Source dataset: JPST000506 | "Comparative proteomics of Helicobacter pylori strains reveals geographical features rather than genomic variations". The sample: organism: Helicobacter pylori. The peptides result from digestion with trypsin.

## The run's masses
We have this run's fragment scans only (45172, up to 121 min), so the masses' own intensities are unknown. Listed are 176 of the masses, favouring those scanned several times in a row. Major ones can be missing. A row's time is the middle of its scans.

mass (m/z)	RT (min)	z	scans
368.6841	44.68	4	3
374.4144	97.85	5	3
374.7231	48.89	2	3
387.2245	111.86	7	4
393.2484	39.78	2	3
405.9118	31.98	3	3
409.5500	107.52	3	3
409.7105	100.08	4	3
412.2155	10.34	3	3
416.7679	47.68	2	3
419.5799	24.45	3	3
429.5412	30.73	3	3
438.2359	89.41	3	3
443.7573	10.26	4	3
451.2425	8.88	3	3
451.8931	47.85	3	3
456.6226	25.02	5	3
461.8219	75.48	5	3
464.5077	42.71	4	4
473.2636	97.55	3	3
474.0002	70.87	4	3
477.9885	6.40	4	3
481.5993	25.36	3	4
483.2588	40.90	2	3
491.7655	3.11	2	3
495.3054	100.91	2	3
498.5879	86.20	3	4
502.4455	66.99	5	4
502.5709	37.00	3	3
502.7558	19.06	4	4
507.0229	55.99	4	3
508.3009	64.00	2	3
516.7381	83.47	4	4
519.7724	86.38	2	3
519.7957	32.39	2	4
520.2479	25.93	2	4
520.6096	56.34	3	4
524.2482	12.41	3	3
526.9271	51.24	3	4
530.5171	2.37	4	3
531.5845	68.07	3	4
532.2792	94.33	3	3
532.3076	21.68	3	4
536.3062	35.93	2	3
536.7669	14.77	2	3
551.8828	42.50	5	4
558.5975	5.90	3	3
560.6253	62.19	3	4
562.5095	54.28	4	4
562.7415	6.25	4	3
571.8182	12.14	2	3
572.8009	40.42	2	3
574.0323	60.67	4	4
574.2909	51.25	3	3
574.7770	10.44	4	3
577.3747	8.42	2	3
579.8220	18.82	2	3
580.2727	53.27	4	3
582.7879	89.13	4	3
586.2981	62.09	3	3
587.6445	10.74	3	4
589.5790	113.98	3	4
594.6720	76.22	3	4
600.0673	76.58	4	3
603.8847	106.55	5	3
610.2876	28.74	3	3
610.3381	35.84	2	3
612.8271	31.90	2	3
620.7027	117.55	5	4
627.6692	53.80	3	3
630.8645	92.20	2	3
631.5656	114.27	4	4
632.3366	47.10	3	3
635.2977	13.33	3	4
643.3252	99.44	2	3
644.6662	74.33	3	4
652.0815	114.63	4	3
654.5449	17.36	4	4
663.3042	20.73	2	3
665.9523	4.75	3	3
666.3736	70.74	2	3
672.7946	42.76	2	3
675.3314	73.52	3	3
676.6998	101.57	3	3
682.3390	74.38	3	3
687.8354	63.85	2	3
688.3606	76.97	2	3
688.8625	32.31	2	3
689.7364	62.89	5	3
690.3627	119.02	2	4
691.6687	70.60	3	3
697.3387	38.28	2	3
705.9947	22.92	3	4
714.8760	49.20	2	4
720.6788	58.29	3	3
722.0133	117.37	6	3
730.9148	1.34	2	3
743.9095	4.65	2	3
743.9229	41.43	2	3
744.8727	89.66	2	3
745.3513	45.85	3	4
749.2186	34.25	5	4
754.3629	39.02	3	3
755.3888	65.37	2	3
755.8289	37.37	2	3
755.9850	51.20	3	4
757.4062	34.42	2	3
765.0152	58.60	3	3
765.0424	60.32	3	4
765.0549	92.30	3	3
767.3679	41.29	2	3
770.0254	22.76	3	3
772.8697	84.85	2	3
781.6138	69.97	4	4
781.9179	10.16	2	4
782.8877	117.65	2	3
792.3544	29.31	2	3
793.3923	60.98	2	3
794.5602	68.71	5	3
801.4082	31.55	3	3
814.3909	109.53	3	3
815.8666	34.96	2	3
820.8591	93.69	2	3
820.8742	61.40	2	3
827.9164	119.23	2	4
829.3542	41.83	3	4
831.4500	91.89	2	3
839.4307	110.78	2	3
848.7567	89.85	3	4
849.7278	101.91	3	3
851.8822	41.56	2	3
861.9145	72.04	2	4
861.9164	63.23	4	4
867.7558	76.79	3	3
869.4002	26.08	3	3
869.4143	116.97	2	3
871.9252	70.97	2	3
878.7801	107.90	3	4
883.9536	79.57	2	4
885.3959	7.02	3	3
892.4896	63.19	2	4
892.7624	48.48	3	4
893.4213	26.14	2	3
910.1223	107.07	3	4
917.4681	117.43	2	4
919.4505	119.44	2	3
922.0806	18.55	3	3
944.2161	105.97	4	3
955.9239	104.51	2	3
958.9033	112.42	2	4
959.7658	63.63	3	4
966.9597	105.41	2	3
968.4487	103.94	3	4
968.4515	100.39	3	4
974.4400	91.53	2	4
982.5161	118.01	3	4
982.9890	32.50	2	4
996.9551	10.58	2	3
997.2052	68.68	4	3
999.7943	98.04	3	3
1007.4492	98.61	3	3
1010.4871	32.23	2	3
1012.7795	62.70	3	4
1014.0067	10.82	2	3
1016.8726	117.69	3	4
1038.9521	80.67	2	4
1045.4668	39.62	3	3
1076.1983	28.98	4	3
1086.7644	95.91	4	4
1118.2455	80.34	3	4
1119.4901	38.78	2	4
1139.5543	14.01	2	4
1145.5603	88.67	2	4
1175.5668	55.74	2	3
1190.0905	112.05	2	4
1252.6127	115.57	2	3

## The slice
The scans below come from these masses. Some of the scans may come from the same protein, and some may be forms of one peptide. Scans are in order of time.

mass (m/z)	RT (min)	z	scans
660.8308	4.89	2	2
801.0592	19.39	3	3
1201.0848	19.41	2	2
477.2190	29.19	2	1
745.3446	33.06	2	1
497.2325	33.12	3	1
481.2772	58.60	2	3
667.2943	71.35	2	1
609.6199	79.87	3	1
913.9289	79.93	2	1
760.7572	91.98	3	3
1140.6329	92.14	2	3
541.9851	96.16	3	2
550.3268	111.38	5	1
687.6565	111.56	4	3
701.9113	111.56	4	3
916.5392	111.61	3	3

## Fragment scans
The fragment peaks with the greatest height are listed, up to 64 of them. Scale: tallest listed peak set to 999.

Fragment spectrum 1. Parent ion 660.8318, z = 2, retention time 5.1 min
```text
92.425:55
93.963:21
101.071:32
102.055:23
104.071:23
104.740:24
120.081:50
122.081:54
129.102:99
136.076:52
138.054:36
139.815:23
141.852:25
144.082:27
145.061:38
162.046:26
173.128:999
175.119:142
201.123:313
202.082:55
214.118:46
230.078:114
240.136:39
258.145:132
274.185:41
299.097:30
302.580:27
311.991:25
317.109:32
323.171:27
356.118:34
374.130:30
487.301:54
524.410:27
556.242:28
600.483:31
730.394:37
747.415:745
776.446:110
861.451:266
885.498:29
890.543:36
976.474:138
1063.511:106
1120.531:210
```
Match: SLGSN(deam)NPYNVVR
Certainty: confident
Other possibilities: none close
From: Small ribosomal subunit protein uS5 (rpsE, P66572)
Ions assigned: 136.076 is immonium Y; 145.061 is internal-GS; 173.128 is a(2)+; 175.119 is y(1)+; 201.123 is b(2)+; 202.082 is internal-N(deam)N-CO; 214.118 is internal-NV; 230.078 is internal-N(deam)N; 240.136 is b(3)-H2O+; 258.145 is b(3)+; 274.185 is y(2)+; 299.097 is internal-SN(deam)N-H2O; 317.109 is internal-SN(deam)N; 374.130 is internal-GSN(deam)N; 487.301 is y(4)+; 556.242 is b(6)-H2O+; 730.394 is y(6)-NH3+; 747.415 is y(6)+; 861.451 is y(7)+; 976.474 is y(8)+; 1063.511 is y(9)+; 1120.531 is y(10)+

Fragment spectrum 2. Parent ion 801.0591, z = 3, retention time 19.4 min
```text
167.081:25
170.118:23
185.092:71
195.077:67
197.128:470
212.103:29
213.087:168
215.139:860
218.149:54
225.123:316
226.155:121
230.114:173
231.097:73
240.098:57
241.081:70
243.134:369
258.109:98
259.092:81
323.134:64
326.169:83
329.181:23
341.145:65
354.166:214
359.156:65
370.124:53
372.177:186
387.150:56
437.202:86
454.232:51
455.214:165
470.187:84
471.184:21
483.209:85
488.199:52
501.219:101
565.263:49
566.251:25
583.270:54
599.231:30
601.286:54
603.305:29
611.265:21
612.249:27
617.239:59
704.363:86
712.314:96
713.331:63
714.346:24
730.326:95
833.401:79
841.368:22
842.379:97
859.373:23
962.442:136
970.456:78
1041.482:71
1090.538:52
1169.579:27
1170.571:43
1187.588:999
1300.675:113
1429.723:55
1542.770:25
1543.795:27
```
Match: ELETQEELEIPKEETQEQAK
Certainty: confident
Other possibilities: none close
From: Poly E-rich protein (HG562_01865, A0AAE7P663)
Ions assigned: 212.103 is internal-TQ-H2O; 213.087 is internal-ET-H2O; 215.139 is a(2)+; 218.149 is y(2)+; 225.123 is b(2)-H2O+; 226.155 is internal-PK; 230.114 is internal-TQ; 231.097 is internal-ET; 240.098 is internal-QE-H2O; 241.081 is internal-EE-H2O; 243.134 is b(2)+; 258.109 is internal-QE; 259.092 is internal-EE; 329.181 is y(3)-NH3+; 341.145 is internal-ETQ-H2O; 354.166 is b(3)-H2O+; 359.156 is internal-ETQ; 372.177 is b(3)+; 387.150 is internal-QEE; 455.214 is b(4)-H2O+; 488.199 is internal-ETQE; 501.219 is internal-EELE; 583.270 is b(5)-H2O+; 601.286 is b(5)+; 603.305 is y(5)+; 704.363 is y(6)+; 712.314 is b(6)-H2O+; 730.326 is b(6)+; 833.401 is y(7)+; 841.368 is b(7)-H2O+; 859.373 is b(7)+; 962.442 is y(8)+; 1090.538 is y(9)+; 1169.579 is y(10)-H2O+; 1170.571 is y(10)-NH3+; 1187.588 is y(10)+; 1300.675 is y(11)+; 1429.723 is y(12)+

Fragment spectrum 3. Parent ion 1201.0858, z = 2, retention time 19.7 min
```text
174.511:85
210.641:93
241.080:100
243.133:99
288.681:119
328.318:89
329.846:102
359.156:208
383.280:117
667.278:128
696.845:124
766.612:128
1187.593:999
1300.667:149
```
Same neutral mass as scan 2, in a different charge state and at about the same time. Recurring here: scan 2's b(2)+, y(10)+ and y(11)+.
Match: ELETQEELEIPKEETQEQAK
Certainty: tentative
Other possibilities: none close
From: Poly E-rich protein (HG562_01865, A0AAE7P663), if the peptide is right
Ions assigned: 243.133 is b(2)+; 359.156 is internal-ETQ; 1187.593 is y(10)+; 1300.667 is y(11)+

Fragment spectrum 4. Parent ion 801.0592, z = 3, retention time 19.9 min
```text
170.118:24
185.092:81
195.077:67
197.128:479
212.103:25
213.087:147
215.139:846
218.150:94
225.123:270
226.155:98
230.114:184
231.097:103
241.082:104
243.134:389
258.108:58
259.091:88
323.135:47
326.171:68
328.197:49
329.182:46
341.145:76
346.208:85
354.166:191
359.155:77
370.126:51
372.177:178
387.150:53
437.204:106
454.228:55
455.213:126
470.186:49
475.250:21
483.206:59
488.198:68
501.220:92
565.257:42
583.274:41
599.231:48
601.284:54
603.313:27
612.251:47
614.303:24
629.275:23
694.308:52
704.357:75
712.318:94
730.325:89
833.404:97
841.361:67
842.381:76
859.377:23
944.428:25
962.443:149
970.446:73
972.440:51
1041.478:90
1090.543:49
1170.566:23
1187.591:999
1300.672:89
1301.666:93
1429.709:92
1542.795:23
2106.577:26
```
The same precursor as scan 2. Recurring here: that scan's y(5)+, y(6)+, y(7)+, y(8)+, y(9)+, y(10)+, y(11)+ and y(12)+.
Match: ELETQEELEIPKEETQEQAK
Certainty: confident
Other possibilities: none close
From: Poly E-rich protein (HG562_01865, A0AAE7P663)
Ions assigned: 212.103 is internal-TQ-H2O; 213.087 is internal-ET-H2O; 215.139 is a(2)+; 218.150 is y(2)+; 225.123 is b(2)-H2O+; 226.155 is internal-PK; 230.114 is internal-TQ; 231.097 is internal-ET; 241.082 is internal-EE-H2O; 243.134 is b(2)+; 258.108 is internal-QE; 259.091 is internal-EE; 328.197 is y(3)-H2O+; 329.182 is y(3)-NH3+; 341.145 is internal-ETQ-H2O; 346.208 is y(3)+; 354.166 is b(3)-H2O+; 359.155 is internal-ETQ; 372.177 is b(3)+; 387.150 is internal-QEE; 455.213 is b(4)-H2O+; 475.250 is y(4)+; 488.198 is internal-ETQE; 501.220 is internal-EELE; 583.274 is b(5)-H2O+; 601.284 is b(5)+; 603.313 is y(5)+; 704.357 is y(6)+; 712.318 is b(6)-H2O+; 730.325 is b(6)+; 833.404 is y(7)+; 841.361 is b(7)-H2O+; 859.377 is b(7)+; 944.428 is y(8)-H2O+; 962.443 is y(8)+; 972.440 is b(8)+; 1090.543 is y(9)+; 1170.566 is y(10)-NH3+; 1187.591 is y(10)+; 1300.672 is y(11)+; 1301.666 is y(11)+ isotope; 1429.709 is y(12)+; 1542.795 is y(13)+

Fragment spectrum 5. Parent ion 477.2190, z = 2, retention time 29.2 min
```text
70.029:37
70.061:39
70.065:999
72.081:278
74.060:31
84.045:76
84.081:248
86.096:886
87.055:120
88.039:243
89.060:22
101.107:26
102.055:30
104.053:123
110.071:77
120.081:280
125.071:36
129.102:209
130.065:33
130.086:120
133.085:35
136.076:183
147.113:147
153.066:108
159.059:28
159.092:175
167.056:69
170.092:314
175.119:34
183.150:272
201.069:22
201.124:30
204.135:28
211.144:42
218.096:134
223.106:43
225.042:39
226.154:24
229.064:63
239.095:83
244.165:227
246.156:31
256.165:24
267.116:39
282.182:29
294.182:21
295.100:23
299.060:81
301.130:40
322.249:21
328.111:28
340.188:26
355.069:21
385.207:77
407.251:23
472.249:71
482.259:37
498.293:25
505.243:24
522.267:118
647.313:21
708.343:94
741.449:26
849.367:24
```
Match: NMWNNFK
Certainty: fairly confident
Other possibilities: none close
From: Cag pathogenicity island protein Cagb (cagb, D3XNT2)
Ions assigned: 84.081 is immonium K-NH3; 87.055 is a(1)+; 101.107 is immonium K; 104.053 is immonium M; 120.081 is immonium F; 129.102 is y(1)-H2O+; 130.086 is y(1)-NH3+; 147.113 is y(1)+; 159.092 is immonium W; 218.096 is a(2)+; 229.064 is b(2)-NH3+; 294.182 is y(2)+; 505.243 is y(4)-NH3+; 522.267 is y(4)+; 708.343 is y(5)+

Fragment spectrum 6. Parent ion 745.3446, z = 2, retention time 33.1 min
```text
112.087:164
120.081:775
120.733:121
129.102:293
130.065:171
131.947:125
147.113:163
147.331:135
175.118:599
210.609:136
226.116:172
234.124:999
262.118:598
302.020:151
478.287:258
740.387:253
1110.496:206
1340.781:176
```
Match: NFTSANDFDFRR
Certainty: fairly confident
Other possibilities: none close
From: Cag pathogenicity island protein Cagb (cagb, D3XNT2)
Ions assigned: 112.087 is immonium R-NH3; 120.081 is immonium F; 175.118 is y(1)+; 234.124 is a(2)+; 262.118 is b(2)+; 478.287 is y(3)+; 740.387 is y(5)+; 1110.496 is y(9)-NH3+

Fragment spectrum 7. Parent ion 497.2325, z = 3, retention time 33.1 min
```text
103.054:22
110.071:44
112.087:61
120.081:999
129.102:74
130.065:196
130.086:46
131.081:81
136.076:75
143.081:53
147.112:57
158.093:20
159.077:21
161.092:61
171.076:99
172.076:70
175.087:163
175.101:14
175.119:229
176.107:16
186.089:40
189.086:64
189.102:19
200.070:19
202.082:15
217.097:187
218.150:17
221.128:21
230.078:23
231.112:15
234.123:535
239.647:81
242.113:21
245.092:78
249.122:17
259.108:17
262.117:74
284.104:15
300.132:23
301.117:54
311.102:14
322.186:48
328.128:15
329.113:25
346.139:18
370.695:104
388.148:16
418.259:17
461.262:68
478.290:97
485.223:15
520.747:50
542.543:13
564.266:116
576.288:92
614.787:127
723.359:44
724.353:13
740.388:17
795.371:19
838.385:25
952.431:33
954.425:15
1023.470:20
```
Same neutral mass as scan 6, at another charge and at about the same time. Recurring here: scan 6's b(2)+, y(1)+, y(3)+ and y(5)+.
Match: NFTSANDFDFRR
Certainty: confident
Other possibilities: none close
From: Cag pathogenicity island protein Cagb (cagb, D3XNT2)
Ions assigned: 112.087 is immonium R-NH3; 120.081 is immonium F; 131.081 is internal-SA-CO; 158.093 is y(1)-NH3+; 159.077 is internal-SA; 161.092 is internal-TS-CO; 171.076 is internal-TS-H2O; 175.119 is y(1)+; 186.089 is internal-AN; 189.086 is internal-TS; 202.082 is internal-ND-CO; 221.128 is internal-FT-CO; 230.078 is internal-ND; 231.112 is internal-FT-H2O; 234.123 is a(2)+; 239.647 is y(3)++; 245.092 is b(2)-NH3+; 249.122 is internal-FT; 262.117 is b(2)+; 346.139 is b(3)-NH3+; 370.695 is y(5)++; 388.148 is internal-SAND; 461.262 is y(3)-NH3+; 478.290 is y(3)+; 485.223 is y(7)++; 520.747 is y(8)++; 564.266 is y(9)++; 576.288 is y(4)-NH3+; 614.787 is y(10)++; 723.359 is y(5)-NH3+; 740.388 is y(5)+; 838.385 is y(6)-NH3+; 952.431 is y(7)-NH3+; 1023.470 is y(8)-NH3+

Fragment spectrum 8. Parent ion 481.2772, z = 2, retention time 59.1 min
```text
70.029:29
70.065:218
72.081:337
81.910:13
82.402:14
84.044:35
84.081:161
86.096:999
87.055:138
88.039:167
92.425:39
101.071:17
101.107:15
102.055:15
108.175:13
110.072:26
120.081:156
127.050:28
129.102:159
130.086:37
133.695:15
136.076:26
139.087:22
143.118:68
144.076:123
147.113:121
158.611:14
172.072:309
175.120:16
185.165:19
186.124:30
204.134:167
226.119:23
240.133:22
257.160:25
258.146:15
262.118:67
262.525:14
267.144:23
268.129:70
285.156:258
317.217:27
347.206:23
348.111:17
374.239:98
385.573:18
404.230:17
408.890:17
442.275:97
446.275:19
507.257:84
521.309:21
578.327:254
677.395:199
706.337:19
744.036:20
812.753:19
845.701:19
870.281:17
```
Match: NGLVGFGLGK
Certainty: confident
Other possibilities: none close
From: Small ribosomal subunit protein uS5 (rpsE, P66572)
Ions assigned: 72.081 is immonium V; 84.081 is immonium K-NH3; 86.096 is immonium L/I; 87.055 is a(1)+; 101.107 is immonium K; 120.081 is immonium F; 129.102 is y(1)-H2O+; 130.086 is y(1)-NH3+; 144.076 is a(2)+; 147.113 is y(1)+; 172.072 is b(2)+; 186.124 is y(2)-H2O+; 204.134 is y(2)+; 257.160 is a(3)+; 262.118 is internal-GFG; 267.144 is b(3)-H2O+; 268.129 is b(3)-NH3+; 285.156 is b(3)+; 317.217 is y(3)+; 374.239 is y(4)+; 521.309 is y(5)+; 578.327 is y(6)+; 677.395 is y(7)+

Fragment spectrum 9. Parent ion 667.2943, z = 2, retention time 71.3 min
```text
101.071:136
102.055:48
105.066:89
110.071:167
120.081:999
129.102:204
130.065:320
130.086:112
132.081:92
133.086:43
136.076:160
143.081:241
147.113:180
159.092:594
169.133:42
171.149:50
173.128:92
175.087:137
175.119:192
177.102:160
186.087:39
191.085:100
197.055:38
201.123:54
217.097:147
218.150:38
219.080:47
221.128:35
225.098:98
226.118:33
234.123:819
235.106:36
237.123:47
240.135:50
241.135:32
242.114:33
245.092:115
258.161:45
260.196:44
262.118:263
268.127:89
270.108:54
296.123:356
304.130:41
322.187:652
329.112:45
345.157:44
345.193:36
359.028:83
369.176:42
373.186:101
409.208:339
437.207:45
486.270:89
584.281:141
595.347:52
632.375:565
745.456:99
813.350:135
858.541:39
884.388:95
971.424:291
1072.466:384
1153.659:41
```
Relative to scan 6, this peptide measures about 156.10 Da lighter. Shared peaks include scan 6's b(2)+ and y(1)+. Moved by the same mass: scan 6's y(3)+ to 322.187 (y(2)+ here), y(5)+ to 584.281 (y(4)+ here).
Match: NFTSANDFDFR
Certainty: confident
Other possibilities: none close
From: Cag pathogenicity island protein Cagb (cagb, D3XNT2)
Ions assigned: 120.081 is immonium F; 175.119 is y(1)+; 186.087 is internal-AN; 234.123 is a(2)+; 245.092 is b(2)-NH3+; 262.118 is b(2)+; 322.187 is y(2)+; 345.157 is b(3)-H2O+; 584.281 is y(4)+; 813.350 is y(6)+; 884.388 is y(7)+; 971.424 is y(8)+; 1072.466 is y(9)+

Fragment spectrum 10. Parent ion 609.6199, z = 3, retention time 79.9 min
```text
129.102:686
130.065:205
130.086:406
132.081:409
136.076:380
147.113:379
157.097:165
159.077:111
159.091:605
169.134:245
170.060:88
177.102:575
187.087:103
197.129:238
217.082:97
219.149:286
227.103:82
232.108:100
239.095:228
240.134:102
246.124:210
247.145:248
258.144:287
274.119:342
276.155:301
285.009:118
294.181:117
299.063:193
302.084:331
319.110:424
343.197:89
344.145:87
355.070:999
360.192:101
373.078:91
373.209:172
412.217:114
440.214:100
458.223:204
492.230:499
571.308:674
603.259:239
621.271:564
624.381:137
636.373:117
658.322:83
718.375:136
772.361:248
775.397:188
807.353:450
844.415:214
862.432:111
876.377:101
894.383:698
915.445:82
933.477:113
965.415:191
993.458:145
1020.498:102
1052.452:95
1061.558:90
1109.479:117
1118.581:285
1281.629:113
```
Match: KVDDLFGSASWESEEK
Certainty: confident
Other possibilities: none close
From: Cag pathogenicity island protein Cagb (cagb, D3XNT2)
Ions assigned: 129.102 is y(1)-H2O+; 130.086 is y(1)-NH3+; 147.113 is y(1)+; 159.077 is internal-SA; 159.091 is immonium W; 217.082 is internal-ES; 246.124 is internal-SW-CO; 258.144 is y(2)-H2O+; 274.119 is internal-SW; 276.155 is y(2)+; 343.197 is b(3)+; 344.145 is internal-DDL; 440.214 is b(4)-H2O+; 458.223 is b(4)+; 492.230 is y(4)+; 571.308 is b(5)+; 603.259 is y(5)-H2O+; 621.271 is y(5)+; 718.375 is b(6)+; 775.397 is b(7)+; 807.353 is y(6)+; 844.415 is b(8)-H2O+; 862.432 is b(8)+; 876.377 is y(7)-H2O+; 894.383 is y(7)+; 933.477 is b(9)+; 965.415 is y(8)+; 1020.498 is b(10)+; 1052.452 is y(9)+; 1109.479 is y(10)+

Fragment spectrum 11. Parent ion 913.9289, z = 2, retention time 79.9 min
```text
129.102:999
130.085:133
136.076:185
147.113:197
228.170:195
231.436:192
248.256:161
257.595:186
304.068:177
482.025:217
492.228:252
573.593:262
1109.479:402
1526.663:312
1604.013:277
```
Same neutral mass as scan 10, at another charge and at about the same time. Recurring here: that scan's y(1)+, y(4)+ and y(10)+.
Match: KVDDLFGSASWESEEK
Certainty: fairly confident
Other possibilities: none close
From: Cag pathogenicity island protein Cagb (cagb, D3XNT2)
Ions assigned: 129.102 is y(1)-H2O+; 130.085 is y(1)-NH3+; 147.113 is y(1)+; 228.170 is b(2)+; 492.228 is y(4)+; 1109.479 is y(10)+

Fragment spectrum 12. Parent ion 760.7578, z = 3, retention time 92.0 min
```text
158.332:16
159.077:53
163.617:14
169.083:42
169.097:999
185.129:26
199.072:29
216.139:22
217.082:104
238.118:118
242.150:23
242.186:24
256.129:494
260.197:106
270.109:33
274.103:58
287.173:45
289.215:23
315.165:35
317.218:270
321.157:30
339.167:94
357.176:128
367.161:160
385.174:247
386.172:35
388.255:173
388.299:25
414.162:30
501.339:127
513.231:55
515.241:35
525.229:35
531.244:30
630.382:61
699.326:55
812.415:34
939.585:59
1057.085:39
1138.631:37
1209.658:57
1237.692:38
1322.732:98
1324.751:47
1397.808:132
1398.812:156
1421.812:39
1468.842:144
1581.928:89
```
Match: PASEGTGVIAGGSTRPIVELAGIK
Certainty: confident
Other possibilities: none close
From: Small ribosomal subunit protein uS5 (rpsE, P66572)
Ions assigned: 159.077 is internal-AS; 169.097 is b(2)+; 185.129 is internal-IA; 199.072 is internal-SE-H2O; 217.082 is internal-SE; 238.118 is b(3)-H2O+; 242.150 is internal-IAG; 242.186 is y(2)-H2O+; 256.129 is b(3)+; 260.197 is y(2)+; 274.103 is internal-SEG; 315.165 is internal-GTGV; 317.218 is y(3)+; 357.176 is a(4)+; 367.161 is b(4)-H2O+; 385.174 is b(4)+; 388.255 is y(4)+; 501.339 is y(5)+; 525.229 is b(6)-H2O+; 630.382 is y(6)+; 699.326 is b(8)+; 812.415 is b(9)+; 939.585 is y(9)+; 1397.808 is y(14)+; 1398.812 is y(14)+ isotope; 1468.842 is y(15)+; 1581.928 is y(16)+

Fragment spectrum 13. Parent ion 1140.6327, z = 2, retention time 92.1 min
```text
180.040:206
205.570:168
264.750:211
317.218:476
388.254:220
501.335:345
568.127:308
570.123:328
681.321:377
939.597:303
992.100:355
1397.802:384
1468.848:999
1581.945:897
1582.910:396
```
The same neutral mass as scan 12, at another charge and at about the same time. Recurring here: scan 12's y(3)+, y(4)+, y(5)+, y(9)+, y(14)+, y(15)+ and y(16)+.
Match: PASEGTGVIAGGSTRPIVELAGIK
Certainty: fairly confident
Other possibilities: none close
From: Small ribosomal subunit protein uS5 (rpsE, P66572)
Ions assigned: 317.218 is y(3)+; 388.254 is y(4)+; 501.335 is y(5)+; 681.321 is b(8)-H2O+; 939.597 is y(9)+; 1397.802 is y(14)+; 1468.848 is y(15)+; 1581.945 is y(16)+

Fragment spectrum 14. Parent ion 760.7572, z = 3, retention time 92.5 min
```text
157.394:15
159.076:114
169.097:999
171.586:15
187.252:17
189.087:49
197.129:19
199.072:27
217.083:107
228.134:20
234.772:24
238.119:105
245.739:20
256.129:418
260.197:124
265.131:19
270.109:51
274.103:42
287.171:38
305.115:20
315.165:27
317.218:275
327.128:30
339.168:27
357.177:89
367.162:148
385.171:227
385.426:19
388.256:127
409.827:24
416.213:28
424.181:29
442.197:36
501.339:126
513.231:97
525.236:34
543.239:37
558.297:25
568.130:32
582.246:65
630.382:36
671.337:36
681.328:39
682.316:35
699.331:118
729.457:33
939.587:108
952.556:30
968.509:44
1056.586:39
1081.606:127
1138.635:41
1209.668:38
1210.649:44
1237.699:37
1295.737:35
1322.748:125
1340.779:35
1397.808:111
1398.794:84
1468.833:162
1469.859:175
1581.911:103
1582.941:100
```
The same neutral mass as scan 13, in a different charge state and at about the same time. The peaks in common include that scan's y(3)+, y(4)+, y(5)+, y(9)+ and y(14)+.
Match: PASEGTGVIAGGSTRPIVELAGIK
Certainty: confident
Other possibilities: none close
From: Small ribosomal subunit protein uS5 (rpsE, P66572)
Ions assigned: 159.076 is internal-AS; 169.097 is b(2)+; 189.087 is internal-ST; 199.072 is internal-SE-H2O; 217.083 is internal-SE; 228.134 is a(3)+; 238.119 is b(3)-H2O+; 256.129 is b(3)+; 260.197 is y(2)+; 274.103 is internal-SEG; 315.165 is internal-GTGV; 317.218 is y(3)+; 357.177 is a(4)+; 367.162 is b(4)-H2O+; 385.171 is b(4)+; 388.256 is y(4)+; 424.181 is b(5)-H2O+; 442.197 is b(5)+; 501.339 is y(5)+; 525.236 is b(6)-H2O+; 543.239 is b(6)+; 582.246 is b(7)-H2O+; 630.382 is y(6)+; 671.337 is b(15)++; 699.331 is b(8)+; 729.457 is y(7)+; 939.587 is y(9)+; 1056.586 is y(22)++; 1340.779 is y(13)+; 1397.808 is y(14)+

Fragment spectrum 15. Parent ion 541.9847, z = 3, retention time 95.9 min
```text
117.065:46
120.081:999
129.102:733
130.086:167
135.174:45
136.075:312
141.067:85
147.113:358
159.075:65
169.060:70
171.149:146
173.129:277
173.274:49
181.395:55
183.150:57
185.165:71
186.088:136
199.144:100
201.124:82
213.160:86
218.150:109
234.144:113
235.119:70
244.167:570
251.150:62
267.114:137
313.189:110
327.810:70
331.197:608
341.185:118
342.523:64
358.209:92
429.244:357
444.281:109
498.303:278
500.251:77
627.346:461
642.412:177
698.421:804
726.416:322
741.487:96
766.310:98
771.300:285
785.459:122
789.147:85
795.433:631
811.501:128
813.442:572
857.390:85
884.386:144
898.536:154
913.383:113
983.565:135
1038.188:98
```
Match: LRIDEVSIGVIANPK
Certainty: confident
Other possibilities: none close
From: Cag pathogenicity island protein Cagb (cagb, D3XNT2)
Ions assigned: 129.102 is y(1)-H2O+; 130.086 is y(1)-NH3+; 147.113 is y(1)+; 173.129 is internal-SI-CO; 185.165 is internal-VI-CO; 186.088 is internal-AN; 201.124 is internal-SI; 213.160 is internal-VI; 244.167 is y(2)+; 341.185 is y(3)-NH3+; 358.209 is y(3)+; 429.244 is y(4)+; 498.303 is b(4)+; 627.346 is b(5)+; 698.421 is y(7)+; 726.416 is b(6)+; 795.433 is b(7)-H2O+; 811.501 is y(8)+; 813.442 is b(7)+; 898.536 is y(9)+
Another precursor seems to contribute: HEGFGADGLVVVLPSK, charge 3, m/z 542.29; its peaks: 234.144 is y(2)+; 331.197 is y(3)+; 444.281 is y(4)+; 741.487 is y(7)+; 884.386 is b(9)+

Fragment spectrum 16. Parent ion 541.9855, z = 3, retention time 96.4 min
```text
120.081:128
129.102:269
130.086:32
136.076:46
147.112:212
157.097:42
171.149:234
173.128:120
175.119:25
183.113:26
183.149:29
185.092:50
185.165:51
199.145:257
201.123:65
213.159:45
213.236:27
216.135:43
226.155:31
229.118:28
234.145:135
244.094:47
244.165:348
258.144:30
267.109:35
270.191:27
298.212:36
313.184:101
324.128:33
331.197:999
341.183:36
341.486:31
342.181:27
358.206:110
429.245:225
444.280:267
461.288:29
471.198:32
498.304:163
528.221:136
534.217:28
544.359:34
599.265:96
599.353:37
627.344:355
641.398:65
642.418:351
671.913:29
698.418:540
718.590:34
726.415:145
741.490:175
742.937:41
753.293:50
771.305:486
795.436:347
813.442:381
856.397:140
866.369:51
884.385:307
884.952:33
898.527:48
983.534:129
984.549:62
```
Same precursor as scan 15. Shared peaks include scan 15's b(6)+, b(7)+, y(1)+, y(2)+, y(3)+, y(4)+, y(7)+ and y(9)+.
Match: LRIDEVSIGVIANPK
Certainty: confident
Other possibilities: none close
From: Cag pathogenicity island protein Cagb (cagb, D3XNT2)
Ions assigned: 129.102 is y(1)-H2O+; 130.086 is y(1)-NH3+; 147.112 is y(1)+; 226.155 is y(2)-H2O+; 244.165 is y(2)+; 258.144 is internal-SIG; 270.191 is b(2)+; 341.183 is y(3)-NH3+; 358.206 is y(3)+; 429.245 is y(4)+; 498.304 is b(4)+; 599.353 is a(5)+; 627.344 is b(5)+; 641.398 is y(6)+; 698.418 is y(7)+; 726.415 is b(6)+; 795.436 is b(7)-H2O+; 813.442 is b(7)+; 898.527 is y(9)+
Another precursor seems to contribute: HEGFGADGLVVVLPSK, charge 3, m/z 542.29; its peaks: 234.145 is y(2)+; 267.109 is b(2)+; 324.128 is b(3)+; 331.197 is y(3)+; 444.280 is y(4)+; 471.198 is b(4)+; 528.221 is b(5)+; 642.418 is y(6)+; 771.305 is b(8)+; 884.385 is b(9)+

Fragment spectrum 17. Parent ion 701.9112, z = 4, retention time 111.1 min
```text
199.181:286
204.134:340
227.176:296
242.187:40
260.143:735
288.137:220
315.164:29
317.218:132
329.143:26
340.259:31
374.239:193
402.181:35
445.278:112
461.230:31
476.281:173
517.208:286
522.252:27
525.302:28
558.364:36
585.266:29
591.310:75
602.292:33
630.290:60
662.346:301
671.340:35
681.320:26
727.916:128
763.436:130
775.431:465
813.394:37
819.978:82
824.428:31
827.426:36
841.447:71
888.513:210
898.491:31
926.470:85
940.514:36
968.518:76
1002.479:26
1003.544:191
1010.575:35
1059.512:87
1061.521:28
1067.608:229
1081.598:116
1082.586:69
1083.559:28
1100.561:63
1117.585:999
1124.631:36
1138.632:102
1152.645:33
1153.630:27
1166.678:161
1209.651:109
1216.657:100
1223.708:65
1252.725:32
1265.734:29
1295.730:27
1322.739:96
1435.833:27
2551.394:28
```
Match: not identified

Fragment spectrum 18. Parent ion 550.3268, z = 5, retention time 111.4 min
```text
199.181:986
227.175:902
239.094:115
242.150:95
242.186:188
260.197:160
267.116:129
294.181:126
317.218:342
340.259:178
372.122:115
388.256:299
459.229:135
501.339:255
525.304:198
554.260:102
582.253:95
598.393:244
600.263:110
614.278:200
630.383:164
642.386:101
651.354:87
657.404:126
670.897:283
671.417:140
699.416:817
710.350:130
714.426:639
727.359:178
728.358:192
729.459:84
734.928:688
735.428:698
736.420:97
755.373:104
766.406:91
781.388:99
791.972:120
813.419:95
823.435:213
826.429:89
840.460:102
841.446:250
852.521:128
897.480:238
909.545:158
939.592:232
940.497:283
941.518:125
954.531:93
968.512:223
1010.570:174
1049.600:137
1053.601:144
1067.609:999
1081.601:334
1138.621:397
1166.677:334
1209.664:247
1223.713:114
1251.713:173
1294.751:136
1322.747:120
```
Compared with scan 12, this peptide measures about 467.35 Da heavier. Shared peaks include that scan's y(2)+, y(3)+, y(4)+, y(5)+, y(6)+ and y(9)+. Shifted by that mass: scan 12's b(4)+ to 852.521 (b(8)+ here), b(8)+ to 1166.677 (b(12)+ here).
Match: ILLKPASEGTGVIAGGSTRPIVELAGIK
Certainty: confident
Other possibilities: none close
From: Small ribosomal subunit protein uS5 (rpsE, P66572)
Ions assigned: 199.181 is a(2)+; 227.175 is b(2)+; 242.150 is internal-IAG; 242.186 is y(2)-H2O+; 260.197 is y(2)+; 317.218 is y(3)+; 340.259 is b(3)+; 388.256 is y(4)+; 501.339 is y(5)+; 525.304 is b(11)-H2O++; 630.383 is y(6)+; 642.386 is y(12)++; 670.897 is y(13)++; 699.416 is y(14)++; 729.459 is y(7)+; 734.928 is y(15)++; 735.428 is y(15)++ isotope; 852.521 is b(8)+; 909.545 is b(9)+; 939.592 is y(9)+; 1049.600 is b(11)-H2O+; 1067.609 is b(11)+; 1166.677 is b(12)+

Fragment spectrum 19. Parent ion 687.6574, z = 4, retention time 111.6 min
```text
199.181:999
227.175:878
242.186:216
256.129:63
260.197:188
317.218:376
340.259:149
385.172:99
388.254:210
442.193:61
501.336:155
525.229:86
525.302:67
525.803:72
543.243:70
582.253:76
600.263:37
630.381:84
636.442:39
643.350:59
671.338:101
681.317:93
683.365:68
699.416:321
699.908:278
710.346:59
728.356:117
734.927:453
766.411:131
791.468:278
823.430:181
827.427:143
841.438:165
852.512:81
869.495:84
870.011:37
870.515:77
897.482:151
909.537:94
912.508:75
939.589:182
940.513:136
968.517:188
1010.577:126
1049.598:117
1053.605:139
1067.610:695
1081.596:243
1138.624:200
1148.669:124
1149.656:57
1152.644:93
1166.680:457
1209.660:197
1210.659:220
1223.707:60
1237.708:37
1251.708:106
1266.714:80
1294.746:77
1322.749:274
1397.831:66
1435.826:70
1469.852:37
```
The same neutral mass as scan 18, at another charge and at about the same time. Recurring here: that scan's y(2)+, y(3)+, y(4)+, y(5)+, y(6)+, y(9)+, y(14)++ and y(15)++.
Match: ILLKPASEGTGVIAGGSTRPIVELAGIK
Certainty: confident
Other possibilities: none close
From: Small ribosomal subunit protein uS5 (rpsE, P66572)
Ions assigned: 199.181 is a(2)+; 227.175 is b(2)+; 242.186 is y(2)-H2O+; 256.129 is internal-PAS; 260.197 is y(2)+; 317.218 is y(3)+; 340.259 is b(3)+; 385.172 is internal-PASE; 388.254 is y(4)+; 442.193 is internal-PASEG; 501.336 is y(5)+; 525.302 is b(11)-H2O++; 525.803 is b(11)-H2O++ isotope; 543.243 is internal-PASEGT; 630.381 is y(6)+; 636.442 is b(6)+; 699.416 is y(14)++; 734.927 is y(15)++; 791.468 is y(16)++; 852.512 is b(8)+; 909.537 is b(9)+; 939.589 is y(9)+; 1010.577 is b(10)+; 1049.598 is b(11)-H2O+; 1067.610 is b(11)+; 1148.669 is b(12)-H2O+; 1149.656 is b(12)-NH3+; 1166.680 is b(12)+

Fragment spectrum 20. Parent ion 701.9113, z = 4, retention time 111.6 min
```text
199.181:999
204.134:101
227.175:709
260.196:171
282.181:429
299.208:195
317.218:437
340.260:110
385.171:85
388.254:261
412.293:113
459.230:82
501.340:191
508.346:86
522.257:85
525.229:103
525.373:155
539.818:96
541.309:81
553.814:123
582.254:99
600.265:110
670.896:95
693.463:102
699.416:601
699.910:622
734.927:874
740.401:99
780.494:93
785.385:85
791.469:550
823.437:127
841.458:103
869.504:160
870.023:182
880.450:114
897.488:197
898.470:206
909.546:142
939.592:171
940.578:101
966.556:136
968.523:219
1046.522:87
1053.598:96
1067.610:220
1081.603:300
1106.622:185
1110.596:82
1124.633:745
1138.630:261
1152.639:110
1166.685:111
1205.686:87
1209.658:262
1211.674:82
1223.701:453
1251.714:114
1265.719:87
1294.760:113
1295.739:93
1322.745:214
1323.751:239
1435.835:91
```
Against scan 19, this peptide measures about 57.02 Da heavier. Shared peaks include scan 19's y(2)+, y(3)+, y(4)+, y(5)+, y(9)+, y(14)++, y(15)++ and y(16)++. Moved by the same mass: scan 19's b(6)+ to 693.463, b(8)+ to 909.546, b(9)+ to 966.556, b(10)+ to 1067.610, b(11)+ to 1124.633.
Match: ILLK(cam)PASEGTGVIAGGSTRPIVELAGIK
Certainty: fairly confident
Other possibilities: none close
From: Small ribosomal subunit protein uS5 (rpsE, P66572)
Ions assigned: 199.181 is a(2)+; 227.175 is b(2)+; 260.196 is y(2)+; 299.208 is y(3)-H2O+; 317.218 is y(3)+; 340.260 is b(3)+; 385.171 is internal-PASE; 388.254 is y(4)+; 412.293 is internal-LLK(cam); 501.340 is y(5)+; 508.346 is b(4)-NH3+; 525.373 is b(4)+; 553.814 is b(11)-H2O++; 670.896 is y(13)++; 693.463 is b(6)+; 699.416 is y(14)++; 734.927 is y(15)++; 780.494 is b(7)+; 791.469 is y(16)++; 869.504 is y(18)++; 909.546 is b(8)+; 939.592 is y(9)+; 966.556 is b(9)+; 1067.610 is b(10)+; 1106.622 is b(11)-H2O+; 1124.633 is b(11)+; 1152.639 is b(23)++; 1205.686 is b(12)-H2O+; 1223.701 is b(12)+; 1323.751 is y(13)-NH3+

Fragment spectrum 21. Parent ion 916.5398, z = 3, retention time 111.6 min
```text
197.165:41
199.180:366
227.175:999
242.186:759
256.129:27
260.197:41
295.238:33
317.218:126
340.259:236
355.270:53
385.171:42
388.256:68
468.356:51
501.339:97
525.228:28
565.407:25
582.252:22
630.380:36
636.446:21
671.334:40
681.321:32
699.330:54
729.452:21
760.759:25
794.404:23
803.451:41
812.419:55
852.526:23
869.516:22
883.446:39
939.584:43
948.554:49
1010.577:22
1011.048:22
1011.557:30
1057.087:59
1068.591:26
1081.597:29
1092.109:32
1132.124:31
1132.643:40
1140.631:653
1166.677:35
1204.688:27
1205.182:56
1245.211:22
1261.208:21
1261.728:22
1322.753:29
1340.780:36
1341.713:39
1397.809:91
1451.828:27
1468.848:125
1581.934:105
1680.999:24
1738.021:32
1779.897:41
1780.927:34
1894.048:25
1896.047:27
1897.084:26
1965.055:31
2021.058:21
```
The same neutral mass as scan 18, in a different charge state and at about the same time. The peaks in common include scan 18's b(12)+, y(2)+, y(3)+, y(4)+, y(5)+, y(6)+, y(7)+ and y(9)+.
Match: ILLKPASEGTGVIAGGSTRPIVELAGIK
Certainty: confident
Other possibilities: none close
From: Small ribosomal subunit protein uS5 (rpsE, P66572)
Ions assigned: 199.180 is a(2)+; 227.175 is b(2)+; 242.186 is y(2)-H2O+; 256.129 is internal-PAS; 260.197 is y(2)+; 317.218 is y(3)+; 340.259 is b(3)+; 355.270 is internal-LLK; 385.171 is internal-PASE; 388.256 is y(4)+; 468.356 is b(4)+; 501.339 is y(5)+; 565.407 is b(5)+; 630.380 is y(6)+; 636.446 is b(6)+; 729.452 is y(7)+; 803.451 is y(25)+++; 852.526 is b(8)+; 869.516 is y(18)++; 939.584 is y(9)+; 948.554 is y(20)++; 1092.109 is y(23)++; 1132.124 is y(24)-NH3++; 1140.631 is y(24)++; 1166.677 is b(12)+; 1204.688 is y(25)++; 1205.182 is y(25)++ isotope; 1261.208 is y(26)++; 1340.780 is y(13)+; 1397.809 is y(14)+; 1451.828 is y(15)-NH3+; 1468.848 is y(15)+; 1581.934 is y(16)+; 1680.999 is y(17)+; 1738.021 is y(18)+

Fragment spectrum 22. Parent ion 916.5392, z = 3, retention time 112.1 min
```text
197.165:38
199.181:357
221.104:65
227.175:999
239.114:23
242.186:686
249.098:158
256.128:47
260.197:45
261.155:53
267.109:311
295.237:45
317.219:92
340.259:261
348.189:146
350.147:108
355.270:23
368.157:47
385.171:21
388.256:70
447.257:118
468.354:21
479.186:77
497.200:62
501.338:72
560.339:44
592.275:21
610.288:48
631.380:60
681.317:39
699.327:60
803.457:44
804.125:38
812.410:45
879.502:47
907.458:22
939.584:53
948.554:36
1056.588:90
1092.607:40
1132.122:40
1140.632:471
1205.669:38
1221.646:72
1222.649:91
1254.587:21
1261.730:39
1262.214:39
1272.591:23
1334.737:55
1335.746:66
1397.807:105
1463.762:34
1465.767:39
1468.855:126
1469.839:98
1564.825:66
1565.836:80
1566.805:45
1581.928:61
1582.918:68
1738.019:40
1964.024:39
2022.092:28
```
The same precursor as scan 21. The peaks in common include scan 21's y(9)+, y(14)+, y(15)+, y(16)+, y(18)+, y(20)++, y(24)++ and y(25)+++.
Match: ILLKPASEGTGVIAGGSTRPIVELAGIK
Certainty: confident
Other possibilities: none close
From: Small ribosomal subunit protein uS5 (rpsE, P66572)
Ions assigned: 199.181 is a(2)+; 227.175 is b(2)+; 242.186 is y(2)-H2O+; 256.128 is internal-PAS; 260.197 is y(2)+; 317.219 is y(3)+; 340.259 is b(3)+; 355.270 is internal-LLK; 385.171 is internal-PASE; 388.256 is y(4)+; 468.354 is b(4)+; 501.338 is y(5)+; 631.380 is b(13)-H2O++; 803.457 is y(25)+++; 939.584 is y(9)+; 948.554 is y(20)++; 1056.588 is y(22)++; 1132.122 is y(24)-NH3++; 1140.632 is y(24)++; 1397.807 is y(14)+; 1468.855 is y(15)+; 1581.928 is y(16)+; 1582.918 is y(16)+ isotope; 1738.019 is y(18)+
Another precursor seems to contribute: EHTEINDLTFAIVSNK, charge 2, m/z 915.97; its peaks: 261.155 is y(2)+; 267.109 is b(2)+; 348.189 is y(3)+; 368.157 is b(3)+; 447.257 is y(4)+; 497.200 is b(4)+; 560.339 is y(5)+; 610.288 is b(5)+; 1221.646 is y(11)+; 1334.737 is y(12)+; 1564.825 is y(14)+

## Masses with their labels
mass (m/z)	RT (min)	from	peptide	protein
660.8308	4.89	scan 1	SLGSN(deam)NPYNVVR	rpsE
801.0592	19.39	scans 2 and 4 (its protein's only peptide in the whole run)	ELETQEELEIPKEETQEQAK	Poly E-rich protein (A0AAE7P663) (rests on one peptide)
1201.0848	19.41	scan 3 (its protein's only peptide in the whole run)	ELETQEELEIPKEETQEQAK (uncertain)	Poly E-rich protein (A0AAE7P663), if the peptide is right (rests on one peptide)
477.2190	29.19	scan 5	NMWNNFK	cagb
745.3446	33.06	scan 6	NFTSANDFDFRR	cagb
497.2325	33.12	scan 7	NFTSANDFDFRR	cagb
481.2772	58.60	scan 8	NGLVGFGLGK	rpsE
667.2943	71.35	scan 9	NFTSANDFDFR	cagb
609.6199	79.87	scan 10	KVDDLFGSASWESEEK	cagb
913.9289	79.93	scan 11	KVDDLFGSASWESEEK	cagb
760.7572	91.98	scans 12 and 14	PASEGTGVIAGGSTRPIVELAGIK	rpsE
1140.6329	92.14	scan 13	PASEGTGVIAGGSTRPIVELAGIK	rpsE
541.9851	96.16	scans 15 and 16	LRIDEVSIGVIANPK	cagb
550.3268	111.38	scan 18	ILLKPASEGTGVIAGGSTRPIVELAGIK	rpsE
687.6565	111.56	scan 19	ILLKPASEGTGVIAGGSTRPIVELAGIK	rpsE
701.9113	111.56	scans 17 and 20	ILLK(cam)PASEGTGVIAGGSTRPIVELAGIK	rpsE
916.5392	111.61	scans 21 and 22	ILLKPASEGTGVIAGGSTRPIVELAGIK	rpsE

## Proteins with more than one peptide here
- Scans 1, 8, 12, 13, 14, 18, 19, 20, 21 and 22: 4 peptides of Small ribosomal subunit protein uS5 (rpsE, P66572). These scans cover residues 41-50, 92-119 and 125-136 of its 147 residues.
- Scans 5, 6, 7, 9, 10, 11, 15 and 16: 5 peptides of Cag pathogenicity island protein Cagb (cagb, D3XNT2). These scans cover residues 179-194, 449-455 and 485-511 of its 772 residues.